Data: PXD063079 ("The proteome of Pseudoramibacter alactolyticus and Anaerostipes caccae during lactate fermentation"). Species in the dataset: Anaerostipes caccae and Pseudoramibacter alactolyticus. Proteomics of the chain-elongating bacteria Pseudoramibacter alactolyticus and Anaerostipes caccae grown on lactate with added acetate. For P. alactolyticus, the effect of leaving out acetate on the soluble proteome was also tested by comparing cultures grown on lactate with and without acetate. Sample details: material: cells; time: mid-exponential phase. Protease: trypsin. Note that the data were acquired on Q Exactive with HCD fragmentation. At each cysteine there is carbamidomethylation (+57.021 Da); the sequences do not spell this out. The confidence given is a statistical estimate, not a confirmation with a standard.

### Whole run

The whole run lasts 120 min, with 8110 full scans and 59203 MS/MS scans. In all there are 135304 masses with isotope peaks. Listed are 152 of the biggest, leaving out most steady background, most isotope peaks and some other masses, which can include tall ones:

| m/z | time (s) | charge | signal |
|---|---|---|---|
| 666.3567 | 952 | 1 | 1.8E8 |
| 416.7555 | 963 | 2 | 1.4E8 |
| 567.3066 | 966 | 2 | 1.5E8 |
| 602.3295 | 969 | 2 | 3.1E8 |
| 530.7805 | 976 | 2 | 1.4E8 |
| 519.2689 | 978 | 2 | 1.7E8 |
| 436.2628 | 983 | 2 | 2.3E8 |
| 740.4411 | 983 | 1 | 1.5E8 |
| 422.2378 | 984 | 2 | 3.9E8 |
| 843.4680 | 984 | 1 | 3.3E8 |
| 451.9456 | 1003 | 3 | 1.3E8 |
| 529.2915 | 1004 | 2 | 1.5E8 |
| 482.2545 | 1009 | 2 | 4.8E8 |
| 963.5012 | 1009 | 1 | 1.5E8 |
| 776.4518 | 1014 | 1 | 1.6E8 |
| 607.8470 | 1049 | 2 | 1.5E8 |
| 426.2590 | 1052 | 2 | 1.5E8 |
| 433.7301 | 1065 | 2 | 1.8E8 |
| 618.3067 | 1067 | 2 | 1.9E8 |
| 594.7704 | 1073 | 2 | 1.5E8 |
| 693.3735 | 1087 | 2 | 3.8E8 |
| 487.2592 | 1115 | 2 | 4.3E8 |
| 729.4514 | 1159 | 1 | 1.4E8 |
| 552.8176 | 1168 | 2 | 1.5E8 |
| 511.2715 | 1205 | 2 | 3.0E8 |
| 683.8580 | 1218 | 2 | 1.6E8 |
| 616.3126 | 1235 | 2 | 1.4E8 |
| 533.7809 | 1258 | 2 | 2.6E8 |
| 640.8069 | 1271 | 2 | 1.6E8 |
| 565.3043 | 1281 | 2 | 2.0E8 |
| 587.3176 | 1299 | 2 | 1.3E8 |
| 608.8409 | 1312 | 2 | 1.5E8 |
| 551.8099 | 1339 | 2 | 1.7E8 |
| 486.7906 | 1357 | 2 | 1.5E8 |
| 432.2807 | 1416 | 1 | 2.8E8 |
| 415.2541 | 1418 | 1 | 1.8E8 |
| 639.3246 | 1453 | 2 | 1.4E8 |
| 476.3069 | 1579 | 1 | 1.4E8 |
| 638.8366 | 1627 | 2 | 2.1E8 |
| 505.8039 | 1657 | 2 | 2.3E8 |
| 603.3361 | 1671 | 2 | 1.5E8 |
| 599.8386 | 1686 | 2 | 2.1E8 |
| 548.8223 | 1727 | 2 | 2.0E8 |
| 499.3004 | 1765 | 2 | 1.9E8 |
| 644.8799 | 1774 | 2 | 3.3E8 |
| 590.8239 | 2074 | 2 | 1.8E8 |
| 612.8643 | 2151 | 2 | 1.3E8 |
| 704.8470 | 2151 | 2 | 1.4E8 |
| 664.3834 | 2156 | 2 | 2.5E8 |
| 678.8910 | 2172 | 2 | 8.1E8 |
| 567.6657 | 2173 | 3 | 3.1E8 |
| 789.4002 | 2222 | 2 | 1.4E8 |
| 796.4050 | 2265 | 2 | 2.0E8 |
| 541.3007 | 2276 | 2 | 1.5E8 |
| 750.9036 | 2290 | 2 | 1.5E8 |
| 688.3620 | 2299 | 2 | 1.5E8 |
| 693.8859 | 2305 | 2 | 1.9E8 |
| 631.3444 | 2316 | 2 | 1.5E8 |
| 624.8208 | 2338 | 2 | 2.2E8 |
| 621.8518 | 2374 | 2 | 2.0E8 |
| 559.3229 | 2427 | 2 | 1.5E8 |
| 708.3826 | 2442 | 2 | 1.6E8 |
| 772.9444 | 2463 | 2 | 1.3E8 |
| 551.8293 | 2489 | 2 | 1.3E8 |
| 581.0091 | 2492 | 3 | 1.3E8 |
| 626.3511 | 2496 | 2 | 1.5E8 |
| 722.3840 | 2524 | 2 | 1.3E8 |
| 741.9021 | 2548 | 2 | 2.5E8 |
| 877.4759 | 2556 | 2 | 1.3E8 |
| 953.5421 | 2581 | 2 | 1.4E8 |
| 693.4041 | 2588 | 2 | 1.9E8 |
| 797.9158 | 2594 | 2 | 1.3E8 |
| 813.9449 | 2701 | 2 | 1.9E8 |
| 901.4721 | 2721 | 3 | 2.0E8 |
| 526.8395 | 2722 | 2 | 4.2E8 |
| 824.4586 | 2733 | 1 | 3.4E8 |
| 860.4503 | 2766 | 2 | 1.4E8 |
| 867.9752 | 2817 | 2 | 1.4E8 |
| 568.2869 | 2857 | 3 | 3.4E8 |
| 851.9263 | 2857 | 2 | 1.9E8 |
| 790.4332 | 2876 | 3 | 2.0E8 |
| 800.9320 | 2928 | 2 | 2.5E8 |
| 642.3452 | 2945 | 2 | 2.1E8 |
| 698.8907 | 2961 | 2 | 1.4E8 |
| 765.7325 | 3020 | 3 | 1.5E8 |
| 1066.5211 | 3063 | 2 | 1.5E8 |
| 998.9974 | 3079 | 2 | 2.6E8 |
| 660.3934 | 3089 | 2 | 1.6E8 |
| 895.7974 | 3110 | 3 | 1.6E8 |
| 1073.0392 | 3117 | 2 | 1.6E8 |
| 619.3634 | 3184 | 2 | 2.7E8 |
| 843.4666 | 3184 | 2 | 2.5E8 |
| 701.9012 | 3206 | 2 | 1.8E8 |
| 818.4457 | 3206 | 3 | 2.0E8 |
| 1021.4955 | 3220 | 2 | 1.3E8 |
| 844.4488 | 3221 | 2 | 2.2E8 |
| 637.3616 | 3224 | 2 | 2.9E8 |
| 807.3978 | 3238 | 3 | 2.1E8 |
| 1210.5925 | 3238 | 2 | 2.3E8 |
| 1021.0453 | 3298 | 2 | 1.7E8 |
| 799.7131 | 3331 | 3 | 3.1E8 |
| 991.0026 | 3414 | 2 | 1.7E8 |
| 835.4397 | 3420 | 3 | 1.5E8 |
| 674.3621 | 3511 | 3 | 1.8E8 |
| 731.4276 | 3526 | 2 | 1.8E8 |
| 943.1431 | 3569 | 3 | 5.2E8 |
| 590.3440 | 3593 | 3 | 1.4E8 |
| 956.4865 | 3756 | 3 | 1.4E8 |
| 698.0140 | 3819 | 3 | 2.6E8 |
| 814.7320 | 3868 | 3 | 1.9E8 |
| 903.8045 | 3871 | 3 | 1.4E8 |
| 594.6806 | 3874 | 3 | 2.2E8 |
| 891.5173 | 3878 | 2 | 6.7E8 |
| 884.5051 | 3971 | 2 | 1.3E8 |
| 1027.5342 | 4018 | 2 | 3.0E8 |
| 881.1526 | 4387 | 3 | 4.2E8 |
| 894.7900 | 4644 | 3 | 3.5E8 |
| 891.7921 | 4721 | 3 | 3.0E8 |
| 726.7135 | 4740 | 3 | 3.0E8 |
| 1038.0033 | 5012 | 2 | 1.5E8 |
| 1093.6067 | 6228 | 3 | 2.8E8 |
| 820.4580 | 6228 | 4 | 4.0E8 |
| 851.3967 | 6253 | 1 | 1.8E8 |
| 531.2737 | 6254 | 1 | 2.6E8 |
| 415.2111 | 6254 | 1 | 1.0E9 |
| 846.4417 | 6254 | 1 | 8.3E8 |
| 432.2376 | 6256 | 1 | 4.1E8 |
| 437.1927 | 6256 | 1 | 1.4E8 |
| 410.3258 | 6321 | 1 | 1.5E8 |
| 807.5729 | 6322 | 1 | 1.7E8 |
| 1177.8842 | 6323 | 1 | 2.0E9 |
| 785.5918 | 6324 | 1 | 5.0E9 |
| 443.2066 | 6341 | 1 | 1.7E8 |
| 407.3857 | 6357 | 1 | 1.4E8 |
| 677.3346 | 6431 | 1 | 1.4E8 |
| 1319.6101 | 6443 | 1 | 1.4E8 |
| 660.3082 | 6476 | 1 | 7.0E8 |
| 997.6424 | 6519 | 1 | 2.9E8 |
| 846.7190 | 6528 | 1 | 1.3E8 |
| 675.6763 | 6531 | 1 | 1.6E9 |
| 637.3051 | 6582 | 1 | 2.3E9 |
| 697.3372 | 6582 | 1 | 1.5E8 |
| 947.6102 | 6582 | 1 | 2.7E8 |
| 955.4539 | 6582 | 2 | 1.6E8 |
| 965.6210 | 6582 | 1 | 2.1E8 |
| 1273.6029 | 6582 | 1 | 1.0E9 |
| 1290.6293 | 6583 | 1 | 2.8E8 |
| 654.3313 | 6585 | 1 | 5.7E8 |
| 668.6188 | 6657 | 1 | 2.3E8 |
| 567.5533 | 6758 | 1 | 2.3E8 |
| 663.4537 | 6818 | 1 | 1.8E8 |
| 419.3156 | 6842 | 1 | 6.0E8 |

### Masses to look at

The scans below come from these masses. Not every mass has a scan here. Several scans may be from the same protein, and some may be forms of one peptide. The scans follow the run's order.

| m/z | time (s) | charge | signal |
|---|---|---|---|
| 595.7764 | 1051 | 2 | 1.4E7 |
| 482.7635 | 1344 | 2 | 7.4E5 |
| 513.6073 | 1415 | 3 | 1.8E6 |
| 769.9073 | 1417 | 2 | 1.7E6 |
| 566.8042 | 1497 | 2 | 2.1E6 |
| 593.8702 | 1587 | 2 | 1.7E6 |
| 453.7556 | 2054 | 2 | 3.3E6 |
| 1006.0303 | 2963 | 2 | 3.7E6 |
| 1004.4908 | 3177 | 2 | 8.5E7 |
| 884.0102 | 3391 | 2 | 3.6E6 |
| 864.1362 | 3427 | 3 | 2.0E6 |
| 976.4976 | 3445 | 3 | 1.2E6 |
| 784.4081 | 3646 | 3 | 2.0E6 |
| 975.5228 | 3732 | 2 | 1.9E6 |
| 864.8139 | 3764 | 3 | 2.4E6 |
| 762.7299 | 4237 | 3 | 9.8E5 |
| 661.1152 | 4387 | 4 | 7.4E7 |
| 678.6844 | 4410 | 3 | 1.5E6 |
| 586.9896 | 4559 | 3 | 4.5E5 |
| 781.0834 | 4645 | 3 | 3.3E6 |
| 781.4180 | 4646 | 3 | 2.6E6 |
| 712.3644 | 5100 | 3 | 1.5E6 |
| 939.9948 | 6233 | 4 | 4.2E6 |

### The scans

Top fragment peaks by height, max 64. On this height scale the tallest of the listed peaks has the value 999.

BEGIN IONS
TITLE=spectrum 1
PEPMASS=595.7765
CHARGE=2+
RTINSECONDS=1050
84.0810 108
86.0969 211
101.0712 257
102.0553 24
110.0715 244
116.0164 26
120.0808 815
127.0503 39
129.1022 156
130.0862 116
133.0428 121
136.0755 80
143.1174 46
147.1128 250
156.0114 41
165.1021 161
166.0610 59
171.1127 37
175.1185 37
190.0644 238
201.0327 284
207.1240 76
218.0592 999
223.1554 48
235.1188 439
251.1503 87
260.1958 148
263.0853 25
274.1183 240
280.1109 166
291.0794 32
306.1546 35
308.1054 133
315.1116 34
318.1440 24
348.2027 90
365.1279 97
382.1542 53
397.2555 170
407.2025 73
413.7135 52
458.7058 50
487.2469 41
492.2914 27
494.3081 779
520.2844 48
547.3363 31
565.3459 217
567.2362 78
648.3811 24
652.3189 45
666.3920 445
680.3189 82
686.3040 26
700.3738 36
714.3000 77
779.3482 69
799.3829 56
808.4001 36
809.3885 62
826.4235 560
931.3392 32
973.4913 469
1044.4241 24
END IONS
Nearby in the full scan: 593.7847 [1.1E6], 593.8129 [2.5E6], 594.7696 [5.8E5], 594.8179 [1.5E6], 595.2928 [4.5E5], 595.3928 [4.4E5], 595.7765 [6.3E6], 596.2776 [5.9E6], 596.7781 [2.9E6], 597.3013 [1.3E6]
Top candidate: GCFCTAPHIK, probability 0.99
What each peak is: K-NH3 immonium = 84.0810 | L/I immonium = 86.0969 | H immonium = 110.0715 | F immonium = 120.0808 | y1-H2O = 129.1022 | y1-NH3 = 130.0862 | C(cam) immonium = 133.0428 | y1 = 147.1128 | a2 = 190.0644 | int(PH-CO) = 207.1240 | b2 = 218.0592 | int(HI-CO) = 223.1554 | int(PH) = 235.1188 | int(HI) = 251.1503 | y2 = 260.1958 | int(CF-CO) = 280.1109 | int(APH) = 306.1546 | int(CF) = 308.1054 | int(PHI) = 348.2027 | b3 = 365.1279 | y3 = 397.2555 | int(TAPH) = 407.2025 | y7^2+ = 413.7135 | y8^2+ = 487.2469 | y4 = 494.3081 | y5 = 565.3459 | y6-H2O = 648.3811 | y6 = 666.3920 | y7 = 826.4235 | y8 = 973.4913

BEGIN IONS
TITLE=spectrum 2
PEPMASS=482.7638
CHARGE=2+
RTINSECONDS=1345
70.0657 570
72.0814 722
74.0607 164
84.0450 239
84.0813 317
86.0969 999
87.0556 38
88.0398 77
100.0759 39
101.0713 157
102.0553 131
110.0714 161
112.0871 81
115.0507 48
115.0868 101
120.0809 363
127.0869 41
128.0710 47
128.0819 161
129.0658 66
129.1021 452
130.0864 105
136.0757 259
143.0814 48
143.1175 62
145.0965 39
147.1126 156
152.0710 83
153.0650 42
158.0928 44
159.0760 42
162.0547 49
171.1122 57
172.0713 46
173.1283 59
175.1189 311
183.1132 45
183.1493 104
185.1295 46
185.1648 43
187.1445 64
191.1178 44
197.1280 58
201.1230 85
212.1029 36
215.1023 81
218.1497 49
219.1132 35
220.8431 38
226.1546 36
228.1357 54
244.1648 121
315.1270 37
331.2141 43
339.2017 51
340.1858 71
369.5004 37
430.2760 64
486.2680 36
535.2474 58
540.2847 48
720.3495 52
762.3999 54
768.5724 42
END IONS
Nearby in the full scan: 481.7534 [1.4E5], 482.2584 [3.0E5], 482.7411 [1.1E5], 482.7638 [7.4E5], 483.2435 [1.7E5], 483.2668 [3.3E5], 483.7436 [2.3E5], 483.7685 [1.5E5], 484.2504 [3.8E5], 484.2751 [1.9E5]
Top candidate: no confident match

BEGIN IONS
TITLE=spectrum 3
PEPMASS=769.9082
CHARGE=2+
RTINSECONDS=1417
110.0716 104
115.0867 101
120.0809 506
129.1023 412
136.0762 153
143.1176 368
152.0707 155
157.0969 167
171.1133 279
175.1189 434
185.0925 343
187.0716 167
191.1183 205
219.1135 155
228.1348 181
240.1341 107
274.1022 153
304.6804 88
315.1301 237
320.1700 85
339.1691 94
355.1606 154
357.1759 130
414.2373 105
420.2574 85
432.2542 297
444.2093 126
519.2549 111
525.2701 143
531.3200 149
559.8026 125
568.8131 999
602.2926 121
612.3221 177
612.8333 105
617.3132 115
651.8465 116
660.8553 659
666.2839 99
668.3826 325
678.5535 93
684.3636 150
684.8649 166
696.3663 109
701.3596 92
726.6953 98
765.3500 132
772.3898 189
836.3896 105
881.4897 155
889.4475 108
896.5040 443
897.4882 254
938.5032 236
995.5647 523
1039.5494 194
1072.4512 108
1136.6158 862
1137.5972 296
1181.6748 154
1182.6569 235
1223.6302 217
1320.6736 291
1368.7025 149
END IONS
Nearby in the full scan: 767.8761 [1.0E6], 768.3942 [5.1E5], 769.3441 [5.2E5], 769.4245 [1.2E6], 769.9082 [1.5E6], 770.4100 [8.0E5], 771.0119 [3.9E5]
Top candidate: FAPSPTGNVHVGSLR, probability 0.99
What each peak is: H immonium = 110.0716 | F immonium = 120.0809 | int(VG-CO) = 129.1023 | int(VG) = 157.0969 | y1 = 175.1189 | int(PS) = 185.0925 | a2 = 191.1183 | b2 = 219.1135 | y4-H2O = 414.2373 | y4 = 432.2542 | y5 = 531.3200 | y11-H2O^2+ = 559.8026 | y11^2+ = 568.8131 | y12^2+ = 612.3221 | b13-H2O^2+ = 617.3132 | y13-H2O^2+ = 651.8465 | y13^2+ = 660.8553 | y6 = 668.3826 | y14^2+ = 696.3663 | y8 = 881.4897 | y9 = 938.5032 | y10 = 1039.5494 | y11 = 1136.6158 | y12 = 1223.6302 | y13 = 1320.6736
Apparently also in the isolation window: AVGESVVKPVAYYR (2+), giving b2 = 171.1133 | b3 = 228.1348 | b4 = 357.1759 | b5 = 444.2093 | y8 = 995.5647

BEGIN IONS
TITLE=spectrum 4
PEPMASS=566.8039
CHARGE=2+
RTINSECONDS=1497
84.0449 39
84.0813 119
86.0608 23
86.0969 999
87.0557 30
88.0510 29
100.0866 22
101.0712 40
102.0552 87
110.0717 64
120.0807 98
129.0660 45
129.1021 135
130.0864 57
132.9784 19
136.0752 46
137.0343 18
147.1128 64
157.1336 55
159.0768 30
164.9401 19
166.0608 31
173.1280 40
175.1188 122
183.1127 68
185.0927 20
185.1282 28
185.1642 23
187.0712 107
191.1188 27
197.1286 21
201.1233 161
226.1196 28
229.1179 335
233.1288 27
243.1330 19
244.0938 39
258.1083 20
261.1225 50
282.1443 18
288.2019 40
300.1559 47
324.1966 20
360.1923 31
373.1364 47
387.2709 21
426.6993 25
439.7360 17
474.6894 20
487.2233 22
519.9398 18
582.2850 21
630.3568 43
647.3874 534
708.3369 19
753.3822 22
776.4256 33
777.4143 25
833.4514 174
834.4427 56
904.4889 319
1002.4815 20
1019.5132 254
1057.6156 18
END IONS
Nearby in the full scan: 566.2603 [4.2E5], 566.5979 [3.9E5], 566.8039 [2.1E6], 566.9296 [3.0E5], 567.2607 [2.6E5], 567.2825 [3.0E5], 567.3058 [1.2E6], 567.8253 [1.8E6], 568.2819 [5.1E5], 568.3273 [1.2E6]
Top candidate: IDAGEPYVIR, probability 0.99
What each peak is: E-H2O immonium = 84.0449 | L/I immonium = 86.0969 | int(AG-CO) = 101.0712 | E immonium = 102.0552 | int(AG) = 129.0660 | Y immonium = 136.0752 | int(DA-CO) = 159.0768 | y1 = 175.1188 | int(DA) = 187.0712 | a2 = 201.1233 | b2 = 229.1179 | int(PY-CO) = 233.1288 | int(DAG) = 244.0938 | int(AGE) = 258.1083 | int(PY) = 261.1225 | b3-H2O = 282.1443 | y2 = 288.2019 | b3 = 300.1559 | y5^2+ = 324.1966 | int(PYV) = 360.1923 | int(DAGE) = 373.1364 | y3 = 387.2709 | y5-NH3 = 630.3568 | y5 = 647.3874 | y6 = 776.4256 | y7 = 833.4514 | y8 = 904.4889 | y9-NH3 = 1002.4815 | y9 = 1019.5132

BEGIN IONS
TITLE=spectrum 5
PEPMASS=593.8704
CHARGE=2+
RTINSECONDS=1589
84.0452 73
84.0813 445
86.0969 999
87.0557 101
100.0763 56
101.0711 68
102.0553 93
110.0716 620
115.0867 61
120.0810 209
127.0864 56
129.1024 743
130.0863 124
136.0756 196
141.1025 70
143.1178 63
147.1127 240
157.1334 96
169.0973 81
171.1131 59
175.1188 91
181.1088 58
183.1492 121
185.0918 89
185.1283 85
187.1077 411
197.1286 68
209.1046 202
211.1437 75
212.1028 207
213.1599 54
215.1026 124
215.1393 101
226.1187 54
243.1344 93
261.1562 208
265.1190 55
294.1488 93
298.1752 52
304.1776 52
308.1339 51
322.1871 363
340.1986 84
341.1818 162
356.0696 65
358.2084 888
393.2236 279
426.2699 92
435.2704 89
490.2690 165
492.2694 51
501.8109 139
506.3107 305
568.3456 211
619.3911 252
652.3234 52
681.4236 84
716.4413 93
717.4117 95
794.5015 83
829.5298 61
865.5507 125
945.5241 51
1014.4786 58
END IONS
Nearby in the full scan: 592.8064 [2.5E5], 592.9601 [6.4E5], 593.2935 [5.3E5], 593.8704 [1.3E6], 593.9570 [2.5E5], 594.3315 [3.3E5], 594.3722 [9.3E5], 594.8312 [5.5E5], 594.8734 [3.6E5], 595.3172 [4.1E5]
Top candidate: LAHAILPIPNK, probability 0.99
What each peak is: K-NH3 immonium = 84.0813 | L/I immonium = 86.0969 | N immonium = 87.0557 | H immonium = 110.0716 | y1-H2O = 129.1024 | y1-NH3 = 130.0863 | y1 = 147.1127 | a2 = 157.1334 | int(AH-CO) = 181.1088 | int(LP-CO) = 183.1492 | b2 = 185.1283 | int(AH) = 209.1046 | int(LP) = 211.1437 | int(PN) = 212.1028 | y2 = 261.1562 | b3-H2O = 304.1776 | b3 = 322.1871 | y3-H2O = 340.1986 | y3-NH3 = 341.1818 | y3 = 358.2084 | b4 = 393.2236 | int(HAIL) = 435.2704 | y9^2+ = 501.8109 | b5 = 506.3107 | y5 = 568.3456 | b6 = 619.3911 | y6 = 681.4236 | b7 = 716.4413 | b8 = 829.5298 | y8 = 865.5507

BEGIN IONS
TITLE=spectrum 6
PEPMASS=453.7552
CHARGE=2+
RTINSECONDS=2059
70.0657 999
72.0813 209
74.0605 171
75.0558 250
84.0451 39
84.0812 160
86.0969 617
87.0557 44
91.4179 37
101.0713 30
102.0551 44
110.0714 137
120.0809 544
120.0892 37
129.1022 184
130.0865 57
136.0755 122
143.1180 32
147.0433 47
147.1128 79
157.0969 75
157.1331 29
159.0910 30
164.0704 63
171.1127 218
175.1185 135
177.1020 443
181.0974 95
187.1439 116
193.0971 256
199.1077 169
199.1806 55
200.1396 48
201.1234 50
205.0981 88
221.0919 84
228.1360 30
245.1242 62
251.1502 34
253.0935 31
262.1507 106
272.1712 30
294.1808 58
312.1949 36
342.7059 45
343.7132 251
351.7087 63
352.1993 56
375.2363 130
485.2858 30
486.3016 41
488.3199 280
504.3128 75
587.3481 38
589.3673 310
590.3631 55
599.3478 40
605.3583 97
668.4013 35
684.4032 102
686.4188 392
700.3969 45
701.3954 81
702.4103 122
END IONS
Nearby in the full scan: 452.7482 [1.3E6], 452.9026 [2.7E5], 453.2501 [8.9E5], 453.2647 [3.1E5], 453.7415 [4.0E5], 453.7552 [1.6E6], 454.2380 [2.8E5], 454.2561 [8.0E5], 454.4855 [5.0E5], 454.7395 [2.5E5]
Top candidate: no reliable match

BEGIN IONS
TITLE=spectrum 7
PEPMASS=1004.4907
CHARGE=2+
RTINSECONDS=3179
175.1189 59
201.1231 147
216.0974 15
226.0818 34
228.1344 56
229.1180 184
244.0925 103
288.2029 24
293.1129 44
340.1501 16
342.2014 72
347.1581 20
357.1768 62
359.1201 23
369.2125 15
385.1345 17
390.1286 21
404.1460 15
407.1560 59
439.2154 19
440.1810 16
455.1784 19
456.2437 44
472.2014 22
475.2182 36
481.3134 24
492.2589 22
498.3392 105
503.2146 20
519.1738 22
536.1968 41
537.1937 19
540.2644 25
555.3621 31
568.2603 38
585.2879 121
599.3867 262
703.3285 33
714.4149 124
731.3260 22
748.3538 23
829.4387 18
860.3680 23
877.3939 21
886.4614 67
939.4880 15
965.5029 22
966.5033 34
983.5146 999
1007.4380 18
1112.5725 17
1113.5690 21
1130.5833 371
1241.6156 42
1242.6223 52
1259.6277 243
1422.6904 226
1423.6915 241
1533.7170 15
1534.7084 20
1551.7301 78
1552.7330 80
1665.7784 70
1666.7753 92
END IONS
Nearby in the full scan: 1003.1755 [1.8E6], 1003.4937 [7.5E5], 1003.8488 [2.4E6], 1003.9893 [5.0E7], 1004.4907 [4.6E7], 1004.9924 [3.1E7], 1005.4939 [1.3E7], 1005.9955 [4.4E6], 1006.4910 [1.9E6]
Top candidate: LSGEDVFFEQMAQHQLK as its M+1 isotope, probability 0.40 or anything else, probability 0.60
What each peak is: b2 = 201.1231 | y8^2+ = 492.2589 | b7 = 748.3538 | y8 = 983.5146 | y9 = 1112.5725 | y9 iso1 = 1113.5690 | y10-H2O = 1241.6156 | y10-H2O iso1 = 1242.6223 | y10 = 1259.6277

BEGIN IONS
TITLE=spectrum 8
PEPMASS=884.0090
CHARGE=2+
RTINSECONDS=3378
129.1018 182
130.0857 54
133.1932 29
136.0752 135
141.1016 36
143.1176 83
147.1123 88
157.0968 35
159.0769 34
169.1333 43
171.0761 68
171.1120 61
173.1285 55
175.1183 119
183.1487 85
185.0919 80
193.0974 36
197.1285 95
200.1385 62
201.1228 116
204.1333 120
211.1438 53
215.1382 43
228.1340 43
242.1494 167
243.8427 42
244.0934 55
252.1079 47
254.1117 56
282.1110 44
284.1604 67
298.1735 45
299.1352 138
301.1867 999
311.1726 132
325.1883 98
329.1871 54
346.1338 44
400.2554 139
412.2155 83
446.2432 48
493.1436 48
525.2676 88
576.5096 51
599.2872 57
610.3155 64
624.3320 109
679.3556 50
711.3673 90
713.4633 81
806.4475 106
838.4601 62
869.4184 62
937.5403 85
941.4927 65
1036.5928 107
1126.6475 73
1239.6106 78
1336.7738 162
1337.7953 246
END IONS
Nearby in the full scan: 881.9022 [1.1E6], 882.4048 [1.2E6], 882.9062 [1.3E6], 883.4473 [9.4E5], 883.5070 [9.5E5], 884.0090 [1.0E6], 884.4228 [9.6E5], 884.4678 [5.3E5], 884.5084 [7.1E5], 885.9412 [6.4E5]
Top candidate: GALSTPINEAVSIIVPGK as its M+1 isotope, probability 0.99
What each peak is: y1-H2O = 129.1018 | y1-NH3 = 130.0857 | y1 = 147.1123 | y2 = 204.1333 | b3 = 242.1494 | y3-NH3 = 284.1604 | y3 = 301.1867 | b4-H2O = 311.1726 | int(PIN) = 325.1883 | b4 = 329.1871 | y4 = 400.2554 | b5-H2O = 412.2155 | int(PINEA) = 525.2676 | int(PINEAV) = 624.3320 | y7 = 713.4633 | y11 = 1126.6475 | y13 = 1336.7738

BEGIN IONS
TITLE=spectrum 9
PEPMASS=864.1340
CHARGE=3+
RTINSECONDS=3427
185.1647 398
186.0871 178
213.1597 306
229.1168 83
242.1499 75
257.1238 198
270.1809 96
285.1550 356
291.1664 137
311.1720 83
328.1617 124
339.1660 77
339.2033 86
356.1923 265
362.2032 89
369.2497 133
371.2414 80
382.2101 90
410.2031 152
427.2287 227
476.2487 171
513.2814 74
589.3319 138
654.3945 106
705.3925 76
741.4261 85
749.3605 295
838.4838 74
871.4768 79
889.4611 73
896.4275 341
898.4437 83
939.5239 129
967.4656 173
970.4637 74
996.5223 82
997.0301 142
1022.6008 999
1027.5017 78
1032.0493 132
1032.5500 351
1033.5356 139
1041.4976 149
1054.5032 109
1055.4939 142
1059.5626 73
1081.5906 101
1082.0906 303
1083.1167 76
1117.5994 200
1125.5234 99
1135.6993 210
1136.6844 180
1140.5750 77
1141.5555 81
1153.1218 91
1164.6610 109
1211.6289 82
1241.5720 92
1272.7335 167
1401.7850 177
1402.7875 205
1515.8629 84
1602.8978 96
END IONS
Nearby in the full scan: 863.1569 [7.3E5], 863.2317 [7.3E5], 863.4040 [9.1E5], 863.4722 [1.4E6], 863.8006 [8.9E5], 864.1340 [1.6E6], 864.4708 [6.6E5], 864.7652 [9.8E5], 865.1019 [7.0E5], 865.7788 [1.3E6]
Top candidate: AVNAAVADGAFSIEHLPAIQLEVPR as its M+2 isotope, probability 0.90
What each peak is: int(AAV) = 242.1499 | int(NAA) = 257.1238 | b3 = 285.1550 | b4-NH3 = 339.1660 | b4 = 356.1923 | y3 = 371.2414 | b5-NH3 = 410.2031 | b5 = 427.2287 | y6 = 741.4261 | b11-NH3 = 970.4637 | y18^2+ = 996.5223 | y18^2+ iso1 = 997.0301 | y9 = 1022.6008 | y19^2+ = 1032.0493 | y19^2+ iso1 = 1032.5500 | y20^2+ = 1081.5906 | y20^2+ iso1 = 1082.0906 | y10 = 1135.6993 | y11 = 1272.7335 | y12 = 1401.7850 | y12 iso1 = 1402.7875

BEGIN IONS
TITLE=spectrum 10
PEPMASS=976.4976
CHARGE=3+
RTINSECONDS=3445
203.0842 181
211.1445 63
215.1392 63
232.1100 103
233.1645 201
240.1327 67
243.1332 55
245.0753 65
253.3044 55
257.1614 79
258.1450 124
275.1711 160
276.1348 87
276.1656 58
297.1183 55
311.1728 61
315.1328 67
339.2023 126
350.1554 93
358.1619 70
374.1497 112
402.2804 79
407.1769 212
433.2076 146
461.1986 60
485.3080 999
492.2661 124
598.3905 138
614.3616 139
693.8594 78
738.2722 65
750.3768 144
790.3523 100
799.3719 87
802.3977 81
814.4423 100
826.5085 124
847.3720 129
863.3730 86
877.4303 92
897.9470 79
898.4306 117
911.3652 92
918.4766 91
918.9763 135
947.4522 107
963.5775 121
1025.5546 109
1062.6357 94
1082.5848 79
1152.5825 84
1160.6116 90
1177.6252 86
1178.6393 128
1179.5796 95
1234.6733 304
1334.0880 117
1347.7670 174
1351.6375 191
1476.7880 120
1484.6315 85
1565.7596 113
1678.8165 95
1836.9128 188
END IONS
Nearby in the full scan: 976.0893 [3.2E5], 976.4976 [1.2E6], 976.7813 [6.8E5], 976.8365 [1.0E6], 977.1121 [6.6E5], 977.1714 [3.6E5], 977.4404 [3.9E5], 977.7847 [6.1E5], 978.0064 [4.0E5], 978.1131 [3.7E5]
Top candidate: MAFGIDELTLSSN(deam)AEIGDVHEVIPIQK, probability 0.80 or MAFGIDELTLSSNAEIGDVHEVIPIQK as its M+1 isotope, probability 0.10
A deamidated peptide is hard to tell from a heavier isotope of the unmodified one.
What each peak is for the leading candidate: b2 = 203.0842 | int(IP) = 211.1445 | int(LT) = 215.1392 | int(EL) = 243.1332 | int(DE) = 245.0753 | y2-H2O = 257.1614 | y2-NH3 = 258.1450 | y2 = 275.1711 | int(AFG) = 276.1348 | int(PIQ) = 339.2023 | b3 = 350.1554 | int(IDE) = 358.1619 | b4 = 407.1769 | int(FGID) = 433.2076 | y4 = 485.3080 | y5 = 598.3905 | y7 = 826.5085 | y17^2+ = 918.9763 | y8 = 963.5775 | y9 = 1062.6357 | y20^2+ = 1082.5848 | y10-NH3 = 1160.6116 | y11 = 1234.6733 | y12 = 1347.7670 | y13 = 1476.7880 | y17 = 1836.9128

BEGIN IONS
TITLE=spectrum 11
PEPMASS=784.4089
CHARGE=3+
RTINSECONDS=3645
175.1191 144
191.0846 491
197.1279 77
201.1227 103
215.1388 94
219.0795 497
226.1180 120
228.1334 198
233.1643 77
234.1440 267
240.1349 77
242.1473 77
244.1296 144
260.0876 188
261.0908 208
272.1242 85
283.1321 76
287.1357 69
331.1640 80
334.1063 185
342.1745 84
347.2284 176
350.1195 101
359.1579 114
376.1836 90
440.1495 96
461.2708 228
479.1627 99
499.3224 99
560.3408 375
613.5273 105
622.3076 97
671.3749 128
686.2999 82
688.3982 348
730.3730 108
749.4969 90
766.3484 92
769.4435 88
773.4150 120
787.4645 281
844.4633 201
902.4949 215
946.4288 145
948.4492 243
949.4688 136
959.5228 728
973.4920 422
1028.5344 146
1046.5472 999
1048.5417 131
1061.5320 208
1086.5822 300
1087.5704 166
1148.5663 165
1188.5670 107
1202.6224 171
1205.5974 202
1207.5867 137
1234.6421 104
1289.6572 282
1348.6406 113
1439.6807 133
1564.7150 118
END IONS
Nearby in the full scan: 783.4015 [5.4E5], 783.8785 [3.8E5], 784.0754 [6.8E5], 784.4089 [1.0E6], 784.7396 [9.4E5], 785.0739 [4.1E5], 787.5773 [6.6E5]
Top candidate: SMMELDKLLSGVSGDVQVNLSK as its M+1 isotope, probability 0.99
What each peak is: a2 = 191.0846 | int(LS) = 201.1227 | b2 = 219.0795 | int(VQ) = 228.1334 | y2 = 234.1440 | int(DK) = 244.1296 | int(SGD) = 260.0876 | int(ME) = 261.0908 | int(GDV) = 272.1242 | int(QVN) = 342.1745 | y3 = 347.2284 | b3 = 350.1195 | int(VSGD) = 359.1579 | y4 = 461.2708 | b4 = 479.1627 | y5 = 560.3408 | y6-NH3 = 671.3749 | y6 = 688.3982 | y7 = 787.4645 | y8 = 902.4949 | b8 = 948.4492 | y9 = 959.5228 | y10-H2O = 1028.5344 | y10 = 1046.5472 | b9 = 1061.5320 | b10 = 1148.5663 | b11-NH3 = 1188.5670 | b11 = 1205.5974 | y13 = 1289.6572

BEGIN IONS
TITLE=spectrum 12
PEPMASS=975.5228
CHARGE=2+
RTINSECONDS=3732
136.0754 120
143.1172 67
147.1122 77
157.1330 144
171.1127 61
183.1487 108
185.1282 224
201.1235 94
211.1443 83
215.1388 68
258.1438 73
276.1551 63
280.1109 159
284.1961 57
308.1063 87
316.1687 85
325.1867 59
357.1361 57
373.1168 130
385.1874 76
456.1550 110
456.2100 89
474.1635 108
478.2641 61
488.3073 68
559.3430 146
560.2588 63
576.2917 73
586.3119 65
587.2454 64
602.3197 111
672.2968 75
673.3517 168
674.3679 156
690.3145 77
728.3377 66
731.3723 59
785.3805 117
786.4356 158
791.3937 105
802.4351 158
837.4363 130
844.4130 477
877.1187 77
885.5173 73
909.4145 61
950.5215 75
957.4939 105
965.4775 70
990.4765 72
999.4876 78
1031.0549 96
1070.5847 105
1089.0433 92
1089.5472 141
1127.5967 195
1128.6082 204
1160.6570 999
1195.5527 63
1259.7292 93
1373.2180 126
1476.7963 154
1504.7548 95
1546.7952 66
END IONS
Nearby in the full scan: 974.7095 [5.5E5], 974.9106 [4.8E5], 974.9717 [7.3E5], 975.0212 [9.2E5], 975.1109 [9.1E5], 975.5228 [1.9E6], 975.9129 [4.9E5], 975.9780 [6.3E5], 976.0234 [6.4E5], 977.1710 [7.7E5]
Top candidate: AIMSADTVPILYDALVEK as its M+1 isotope, probability 0.99
What each peak is: Y immonium = 136.0754 | y1 = 147.1122 | a2 = 157.1330 | b2 = 185.1282 | y2-H2O = 258.1438 | y2 = 276.1551 | int(ALV) = 284.1961 | b3 = 316.1687 | b4-H2O = 385.1874 | y4 = 488.3073 | y5 = 559.3430 | int(PILYD) = 602.3197 | b7-H2O = 672.2968 | int(PILYDA) = 673.3517 | y6 = 674.3679 | b7 = 690.3145 | y7 = 837.4363 | y8 = 950.5215 | y10 = 1160.6570 | y11 = 1259.7292

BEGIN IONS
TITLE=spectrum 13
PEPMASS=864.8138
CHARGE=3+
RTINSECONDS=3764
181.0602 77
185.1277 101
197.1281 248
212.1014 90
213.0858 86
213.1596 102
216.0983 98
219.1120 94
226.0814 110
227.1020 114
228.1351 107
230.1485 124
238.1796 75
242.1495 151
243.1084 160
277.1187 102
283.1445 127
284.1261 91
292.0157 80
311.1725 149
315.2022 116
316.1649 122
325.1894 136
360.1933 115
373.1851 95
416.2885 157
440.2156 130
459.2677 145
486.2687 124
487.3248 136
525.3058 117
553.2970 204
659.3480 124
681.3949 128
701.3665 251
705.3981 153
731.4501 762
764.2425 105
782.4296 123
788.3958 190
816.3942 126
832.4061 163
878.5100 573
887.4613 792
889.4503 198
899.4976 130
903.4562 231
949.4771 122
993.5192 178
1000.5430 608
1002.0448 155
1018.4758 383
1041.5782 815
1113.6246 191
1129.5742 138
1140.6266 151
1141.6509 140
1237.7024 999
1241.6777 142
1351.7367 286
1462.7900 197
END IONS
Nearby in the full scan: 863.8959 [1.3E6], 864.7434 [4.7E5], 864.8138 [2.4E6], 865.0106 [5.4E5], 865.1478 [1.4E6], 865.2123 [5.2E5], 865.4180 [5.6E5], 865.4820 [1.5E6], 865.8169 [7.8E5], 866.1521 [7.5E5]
Top candidate: AFTKPGDAVLIQNPVYFPFAGLVK, probability 0.99
What each peak is: int(PV) = 197.1281 | int(NP) = 212.1014 | int(VL) = 213.1596 | b2 = 219.1120 | int(TK) = 230.1485 | int(IQ) = 242.1495 | int(QN) = 243.1084 | int(NPV) = 311.1725 | int(PFA) = 316.1649 | int(PVY) = 360.1933 | int(PFAG) = 373.1851 | y4 = 416.2885 | int(PGDAV) = 440.2156 | int(PFAGL) = 486.2687 | y5 = 487.3248 | int(PGDAVL) = 553.2970 | y7 = 731.4501 | b8 = 788.3958 | y8 = 878.5100 | b9 = 887.4613 | b10 = 1000.5430 | y9 = 1041.5782 | b11 = 1113.6246 | y10 = 1140.6266 | y11 = 1237.7024 | b12 = 1241.6777 | y12 = 1351.7367 | y13-NH3 = 1462.7900

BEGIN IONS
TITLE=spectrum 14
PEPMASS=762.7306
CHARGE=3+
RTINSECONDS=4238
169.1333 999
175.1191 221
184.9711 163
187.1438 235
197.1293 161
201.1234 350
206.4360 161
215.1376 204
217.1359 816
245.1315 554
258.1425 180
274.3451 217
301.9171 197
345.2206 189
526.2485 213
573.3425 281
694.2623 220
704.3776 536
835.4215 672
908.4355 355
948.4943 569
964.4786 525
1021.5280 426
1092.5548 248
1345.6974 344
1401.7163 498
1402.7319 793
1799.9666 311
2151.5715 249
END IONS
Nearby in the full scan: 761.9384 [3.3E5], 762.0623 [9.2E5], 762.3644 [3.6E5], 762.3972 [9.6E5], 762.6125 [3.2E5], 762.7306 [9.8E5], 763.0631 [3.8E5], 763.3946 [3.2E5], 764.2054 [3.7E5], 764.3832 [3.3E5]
Top candidate: LMITGVMHGPDLALMMEVLGR as its M+2 isotope, probability 0.90
What each peak is: y1 = 175.1191 | a2 = 217.1359 | b2 = 245.1315 | int(TGV) = 258.1425 | y3 = 345.2206 | y5 = 573.3425 | y6 = 704.3776 | y7 = 835.4215 | y8 = 948.4943 | y13 = 1401.7163

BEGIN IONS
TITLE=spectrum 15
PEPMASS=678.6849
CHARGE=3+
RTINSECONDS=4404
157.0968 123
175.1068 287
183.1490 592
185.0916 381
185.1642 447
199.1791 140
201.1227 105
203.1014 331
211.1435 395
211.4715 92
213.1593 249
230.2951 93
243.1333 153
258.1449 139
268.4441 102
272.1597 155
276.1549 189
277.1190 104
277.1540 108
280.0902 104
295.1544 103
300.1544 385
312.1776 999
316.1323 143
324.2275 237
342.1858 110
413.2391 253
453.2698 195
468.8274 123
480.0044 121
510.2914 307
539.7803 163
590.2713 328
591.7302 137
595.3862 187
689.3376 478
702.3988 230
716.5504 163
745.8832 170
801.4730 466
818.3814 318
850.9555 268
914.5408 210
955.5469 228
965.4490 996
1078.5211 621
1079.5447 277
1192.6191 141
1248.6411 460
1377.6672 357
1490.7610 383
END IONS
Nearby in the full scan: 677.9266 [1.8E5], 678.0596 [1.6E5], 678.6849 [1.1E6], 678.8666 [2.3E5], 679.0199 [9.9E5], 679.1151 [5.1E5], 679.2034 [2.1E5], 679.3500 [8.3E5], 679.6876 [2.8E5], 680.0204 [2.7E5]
Top candidate: TTMPILEGILFEVYDHR, probability 0.99
What each peak is: a2 = 175.1068 | int(PI-CO) = 183.1490 | b2-H2O = 185.0916 | b2 = 203.1014 | int(PI) = 211.1435 | int(LE) = 243.1333 | int(FE) = 277.1190 | y2-NH3 = 295.1544 | int(LEG) = 300.1544 | y2 = 312.1776 | b3-H2O = 316.1323 | int(PIL) = 324.2275 | int(MPI) = 342.1858 | int(ILEG) = 413.2391 | int(PILE) = 453.2698 | int(PILEG) = 510.2914 | y4 = 590.2713 | y5 = 689.3376 | y12^2+ = 745.8832 | y6 = 818.3814 | y14^2+ = 850.9555 | y7 = 965.4490 | y8 = 1078.5211 | y10 = 1248.6411 | y11 = 1377.6672 | y12 = 1490.7610

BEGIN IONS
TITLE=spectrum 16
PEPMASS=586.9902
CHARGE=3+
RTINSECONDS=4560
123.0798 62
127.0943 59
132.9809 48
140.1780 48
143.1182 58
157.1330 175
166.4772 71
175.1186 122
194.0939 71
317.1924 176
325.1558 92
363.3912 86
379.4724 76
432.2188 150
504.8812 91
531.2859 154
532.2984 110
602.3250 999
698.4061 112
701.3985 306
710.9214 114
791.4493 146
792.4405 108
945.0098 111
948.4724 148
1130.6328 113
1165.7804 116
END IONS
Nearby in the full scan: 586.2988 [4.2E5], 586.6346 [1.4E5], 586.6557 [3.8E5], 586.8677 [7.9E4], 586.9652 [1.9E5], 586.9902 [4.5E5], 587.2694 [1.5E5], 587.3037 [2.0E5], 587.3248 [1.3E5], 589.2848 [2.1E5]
Top candidate: AIGLTELLDMVGIDAAR as its M+1 isotope, probability 0.90
What each peak is: a2 = 157.1330 | y1 = 175.1186 | y3 = 317.1924 | y4 = 432.2188 | y6 = 602.3250 | b7 = 698.4061 | y7 = 701.3985

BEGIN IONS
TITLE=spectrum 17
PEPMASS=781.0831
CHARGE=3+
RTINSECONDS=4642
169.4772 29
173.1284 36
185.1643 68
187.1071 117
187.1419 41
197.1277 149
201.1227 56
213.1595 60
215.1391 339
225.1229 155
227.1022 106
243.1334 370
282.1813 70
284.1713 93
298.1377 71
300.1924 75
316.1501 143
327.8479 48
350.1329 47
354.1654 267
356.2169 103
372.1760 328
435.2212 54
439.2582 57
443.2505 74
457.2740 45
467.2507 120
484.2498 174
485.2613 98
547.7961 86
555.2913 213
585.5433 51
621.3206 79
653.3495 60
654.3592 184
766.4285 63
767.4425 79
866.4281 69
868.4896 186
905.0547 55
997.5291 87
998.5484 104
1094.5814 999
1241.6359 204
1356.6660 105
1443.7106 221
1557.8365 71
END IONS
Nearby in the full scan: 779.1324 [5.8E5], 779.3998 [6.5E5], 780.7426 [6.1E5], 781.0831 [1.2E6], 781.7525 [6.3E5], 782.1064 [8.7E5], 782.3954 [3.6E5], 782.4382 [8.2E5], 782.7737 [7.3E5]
Top candidate: ELELLSVLSDFPETIVAAEHK as its M+1 isotope, probability 0.99
What each peak is: int(LS-CO) = 173.1284 | int(VL-CO) = 185.1643 | int(SV) = 187.1071 | int(LS) = 201.1227 | int(VL) = 213.1595 | a2 = 215.1391 | b2-H2O = 225.1229 | int(PE) = 227.1022 | b2 = 243.1334 | int(LSV-H2O) = 282.1813 | y2 = 284.1713 | int(LSD-H2O) = 298.1377 | int(LSV) = 300.1924 | int(LSD) = 316.1501 | int(SDF) = 350.1329 | b3-H2O = 354.1654 | int(LEL) = 356.2169 | b3 = 372.1760 | int(ELLS) = 443.2505 | b4-H2O = 467.2507 | y4 = 484.2498 | b4 = 485.2613 | y10^2+ = 547.7961 | y5 = 555.2913 | y11^2+ = 621.3206 | y6 = 654.3592 | b7-H2O = 766.4285 | y7 = 767.4425 | y8 = 868.4896 | y9 = 997.5291 | y10 = 1094.5814 | y11 = 1241.6359 | y12 = 1356.6660 | y13 = 1443.7106

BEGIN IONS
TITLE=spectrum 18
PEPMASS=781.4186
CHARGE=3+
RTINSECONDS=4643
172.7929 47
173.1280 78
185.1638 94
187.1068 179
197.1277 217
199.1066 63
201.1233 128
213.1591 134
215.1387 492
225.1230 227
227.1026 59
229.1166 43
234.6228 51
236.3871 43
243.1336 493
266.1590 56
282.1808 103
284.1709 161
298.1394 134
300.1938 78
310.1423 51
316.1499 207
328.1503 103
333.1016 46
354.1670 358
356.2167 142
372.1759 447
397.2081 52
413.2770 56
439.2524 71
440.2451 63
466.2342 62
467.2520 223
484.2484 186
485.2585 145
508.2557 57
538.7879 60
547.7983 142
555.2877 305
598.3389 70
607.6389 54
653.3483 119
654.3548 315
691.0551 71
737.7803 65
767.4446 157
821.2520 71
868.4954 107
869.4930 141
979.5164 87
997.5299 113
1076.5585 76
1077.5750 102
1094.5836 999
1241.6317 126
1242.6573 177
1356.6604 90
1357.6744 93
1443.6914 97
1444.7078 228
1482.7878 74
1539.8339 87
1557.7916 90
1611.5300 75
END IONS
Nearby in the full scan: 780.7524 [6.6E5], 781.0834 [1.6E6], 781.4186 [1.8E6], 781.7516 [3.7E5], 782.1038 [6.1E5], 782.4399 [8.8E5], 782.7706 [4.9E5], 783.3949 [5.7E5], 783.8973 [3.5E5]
Top candidate: ELELLSVLSDFPETIVAAEHK as its M+2 isotope, probability 0.99
What each peak is: int(LS-CO) = 173.1280 | int(VL-CO) = 185.1638 | int(SV) = 187.1068 | int(PE-CO) = 199.1066 | int(LS) = 201.1233 | int(VL) = 213.1591 | a2 = 215.1387 | b2-H2O = 225.1230 | int(PE) = 227.1026 | b2 = 243.1336 | y2-H2O = 266.1590 | int(LSV-H2O) = 282.1808 | y2 = 284.1709 | int(LSD-H2O) = 298.1394 | int(LSV) = 300.1938 | int(LSD) = 316.1499 | int(PET) = 328.1503 | b3-H2O = 354.1670 | int(LEL) = 356.2167 | b3 = 372.1759 | int(LLSV) = 413.2770 | y4-H2O = 466.2342 | b4-H2O = 467.2520 | y4 = 484.2484 | b4 = 485.2585 | y10-H2O^2+ = 538.7879 | y10^2+ = 547.7983 | y5 = 555.2877 | b5 = 598.3389 | y6 = 654.3548 | y7 = 767.4446 | y8 = 868.4954 | y8 iso1 = 869.4930 | y9-H2O = 979.5164 | y9 = 997.5299 | y10-H2O = 1076.5585 | y10-NH3 = 1077.5750 | y10 = 1094.5836 | y11 = 1241.6317 | y12 = 1356.6604 | y12 iso1 = 1357.6744 | y13 = 1443.6914

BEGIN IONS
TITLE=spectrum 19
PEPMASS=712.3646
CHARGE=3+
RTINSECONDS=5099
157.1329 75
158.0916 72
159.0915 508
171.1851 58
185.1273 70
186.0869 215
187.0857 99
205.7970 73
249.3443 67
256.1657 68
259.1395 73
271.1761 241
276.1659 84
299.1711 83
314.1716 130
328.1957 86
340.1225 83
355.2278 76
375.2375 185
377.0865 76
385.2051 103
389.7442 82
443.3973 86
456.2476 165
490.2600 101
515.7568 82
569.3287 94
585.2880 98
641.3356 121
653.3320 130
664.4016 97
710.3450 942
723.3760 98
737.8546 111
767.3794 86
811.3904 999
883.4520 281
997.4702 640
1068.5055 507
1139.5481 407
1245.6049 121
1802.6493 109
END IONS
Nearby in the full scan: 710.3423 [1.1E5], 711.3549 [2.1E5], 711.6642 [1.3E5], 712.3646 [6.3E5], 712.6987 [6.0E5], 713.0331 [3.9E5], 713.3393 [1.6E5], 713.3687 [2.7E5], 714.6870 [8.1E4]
Top candidate: GGAIGDVLAEIAAWTGYDVTR, probability 0.99
What each peak is: int(AI-CO) = 157.1329 | a3 = 158.0916 | W immonium = 159.0915 | int(AI) = 185.1273 | b3 = 186.0869 | int(IAA) = 256.1657 | y2-NH3 = 259.1395 | a4 = 271.1761 | y2 = 276.1659 | b4 = 299.1711 | int(LAE) = 314.1716 | y3 = 375.2375 | int(IGDV) = 385.2051 | y4 = 490.2600 | y5 = 653.3320 | y6 = 710.3450 | y7 = 811.3904 | b10 = 883.4520 | y8 = 997.4702 | y9 = 1068.5055 | y10 = 1139.5481

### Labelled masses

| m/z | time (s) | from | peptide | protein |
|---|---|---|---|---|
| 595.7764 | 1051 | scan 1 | GCFCTAPHIK | MIP family channel protein (E6MGN7) |
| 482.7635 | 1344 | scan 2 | unknown | - |
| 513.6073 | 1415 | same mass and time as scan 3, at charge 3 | FAPSPTGNVHVGSLR | gltX |
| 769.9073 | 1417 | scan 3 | FAPSPTGNVHVGSLR | gltX |
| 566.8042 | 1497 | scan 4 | IDAGEPYVIR | gltX |
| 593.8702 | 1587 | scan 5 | LAHAILPIPNK | MIP family channel protein (E6MGN7) |
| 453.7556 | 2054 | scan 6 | unknown | - |
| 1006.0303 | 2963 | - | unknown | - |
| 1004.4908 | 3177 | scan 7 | LSGEDVFFEQMAQHQLK as its M+1 isotope (only a guess) | dnaN, if the peptide is right |
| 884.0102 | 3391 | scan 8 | GALSTPINEAVSIIVPGK as its M+1 isotope | dnaN |
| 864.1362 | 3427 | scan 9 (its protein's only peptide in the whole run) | AVNAAVADGAFSIEHLPAIQLEVPR as its M+2 isotope | argS (rests on one peptide) |
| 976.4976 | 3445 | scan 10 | MAFGIDELTLSSN(deam)AEIGDVHEVIPIQK (uncertain) | dnaN |
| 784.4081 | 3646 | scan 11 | SMMELDKLLSGVSGDVQVNLSK as its M+1 isotope | dnaN |
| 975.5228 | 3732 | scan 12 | AIMSADTVPILYDALVEK as its M+1 isotope | gltX |
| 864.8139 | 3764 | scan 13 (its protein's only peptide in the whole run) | AFTKPGDAVLIQNPVYFPFAGLVK | cysteine-S-conjugate beta-lyase (E6MH68) (rests on one peptide) |
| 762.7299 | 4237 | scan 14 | LMITGVMHGPDLALMMEVLGR as its M+2 isotope | gltX |
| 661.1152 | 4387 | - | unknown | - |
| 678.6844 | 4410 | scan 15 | TTMPILEGILFEVYDHR | dnaN |
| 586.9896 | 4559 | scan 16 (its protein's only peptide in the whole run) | AIGLTELLDMVGIDAAR as its M+1 isotope | argS (rests on one peptide) |
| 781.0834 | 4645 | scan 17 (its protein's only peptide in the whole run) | ELELLSVLSDFPETIVAAEHK as its M+1 isotope | argS (rests on one peptide) |
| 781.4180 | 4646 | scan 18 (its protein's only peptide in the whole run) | ELELLSVLSDFPETIVAAEHK as its M+2 isotope | argS (rests on one peptide) |
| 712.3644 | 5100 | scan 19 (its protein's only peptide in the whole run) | GGAIGDVLAEIAAWTGYDVTR | argS (rests on one peptide) |
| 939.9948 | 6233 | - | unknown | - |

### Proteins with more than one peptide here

- Scans 1 and 5: 2 peptides of MIP family channel protein (HMP0721_1170, E6MGN7). These scans cover residues 119-128 and 194-204 of its 237 residues.
- Scans 3, 4, 12 and 14: 4 peptides of Glutamate--tRNA ligase (gltX, E6MEH5). These scans cover residues 6-20, 151-160, 404-421 and 461-481 of its 497 residues.
- Scans 8, 10, 11 and 15: 4 peptides of Beta sliding clamp (dnaN, E6MIM8). These scans cover residues 25-41, 181-220 and 284-310 of its 369 residues. Scan 7 may belong here too.
- Scans 9, 16, 17, 18 and 19: 4 peptides of Arginine--tRNA ligase (argS, E6MID1). These scans cover residues 18-42, 148-168, 399-415 and 480-500 of its 563 residues.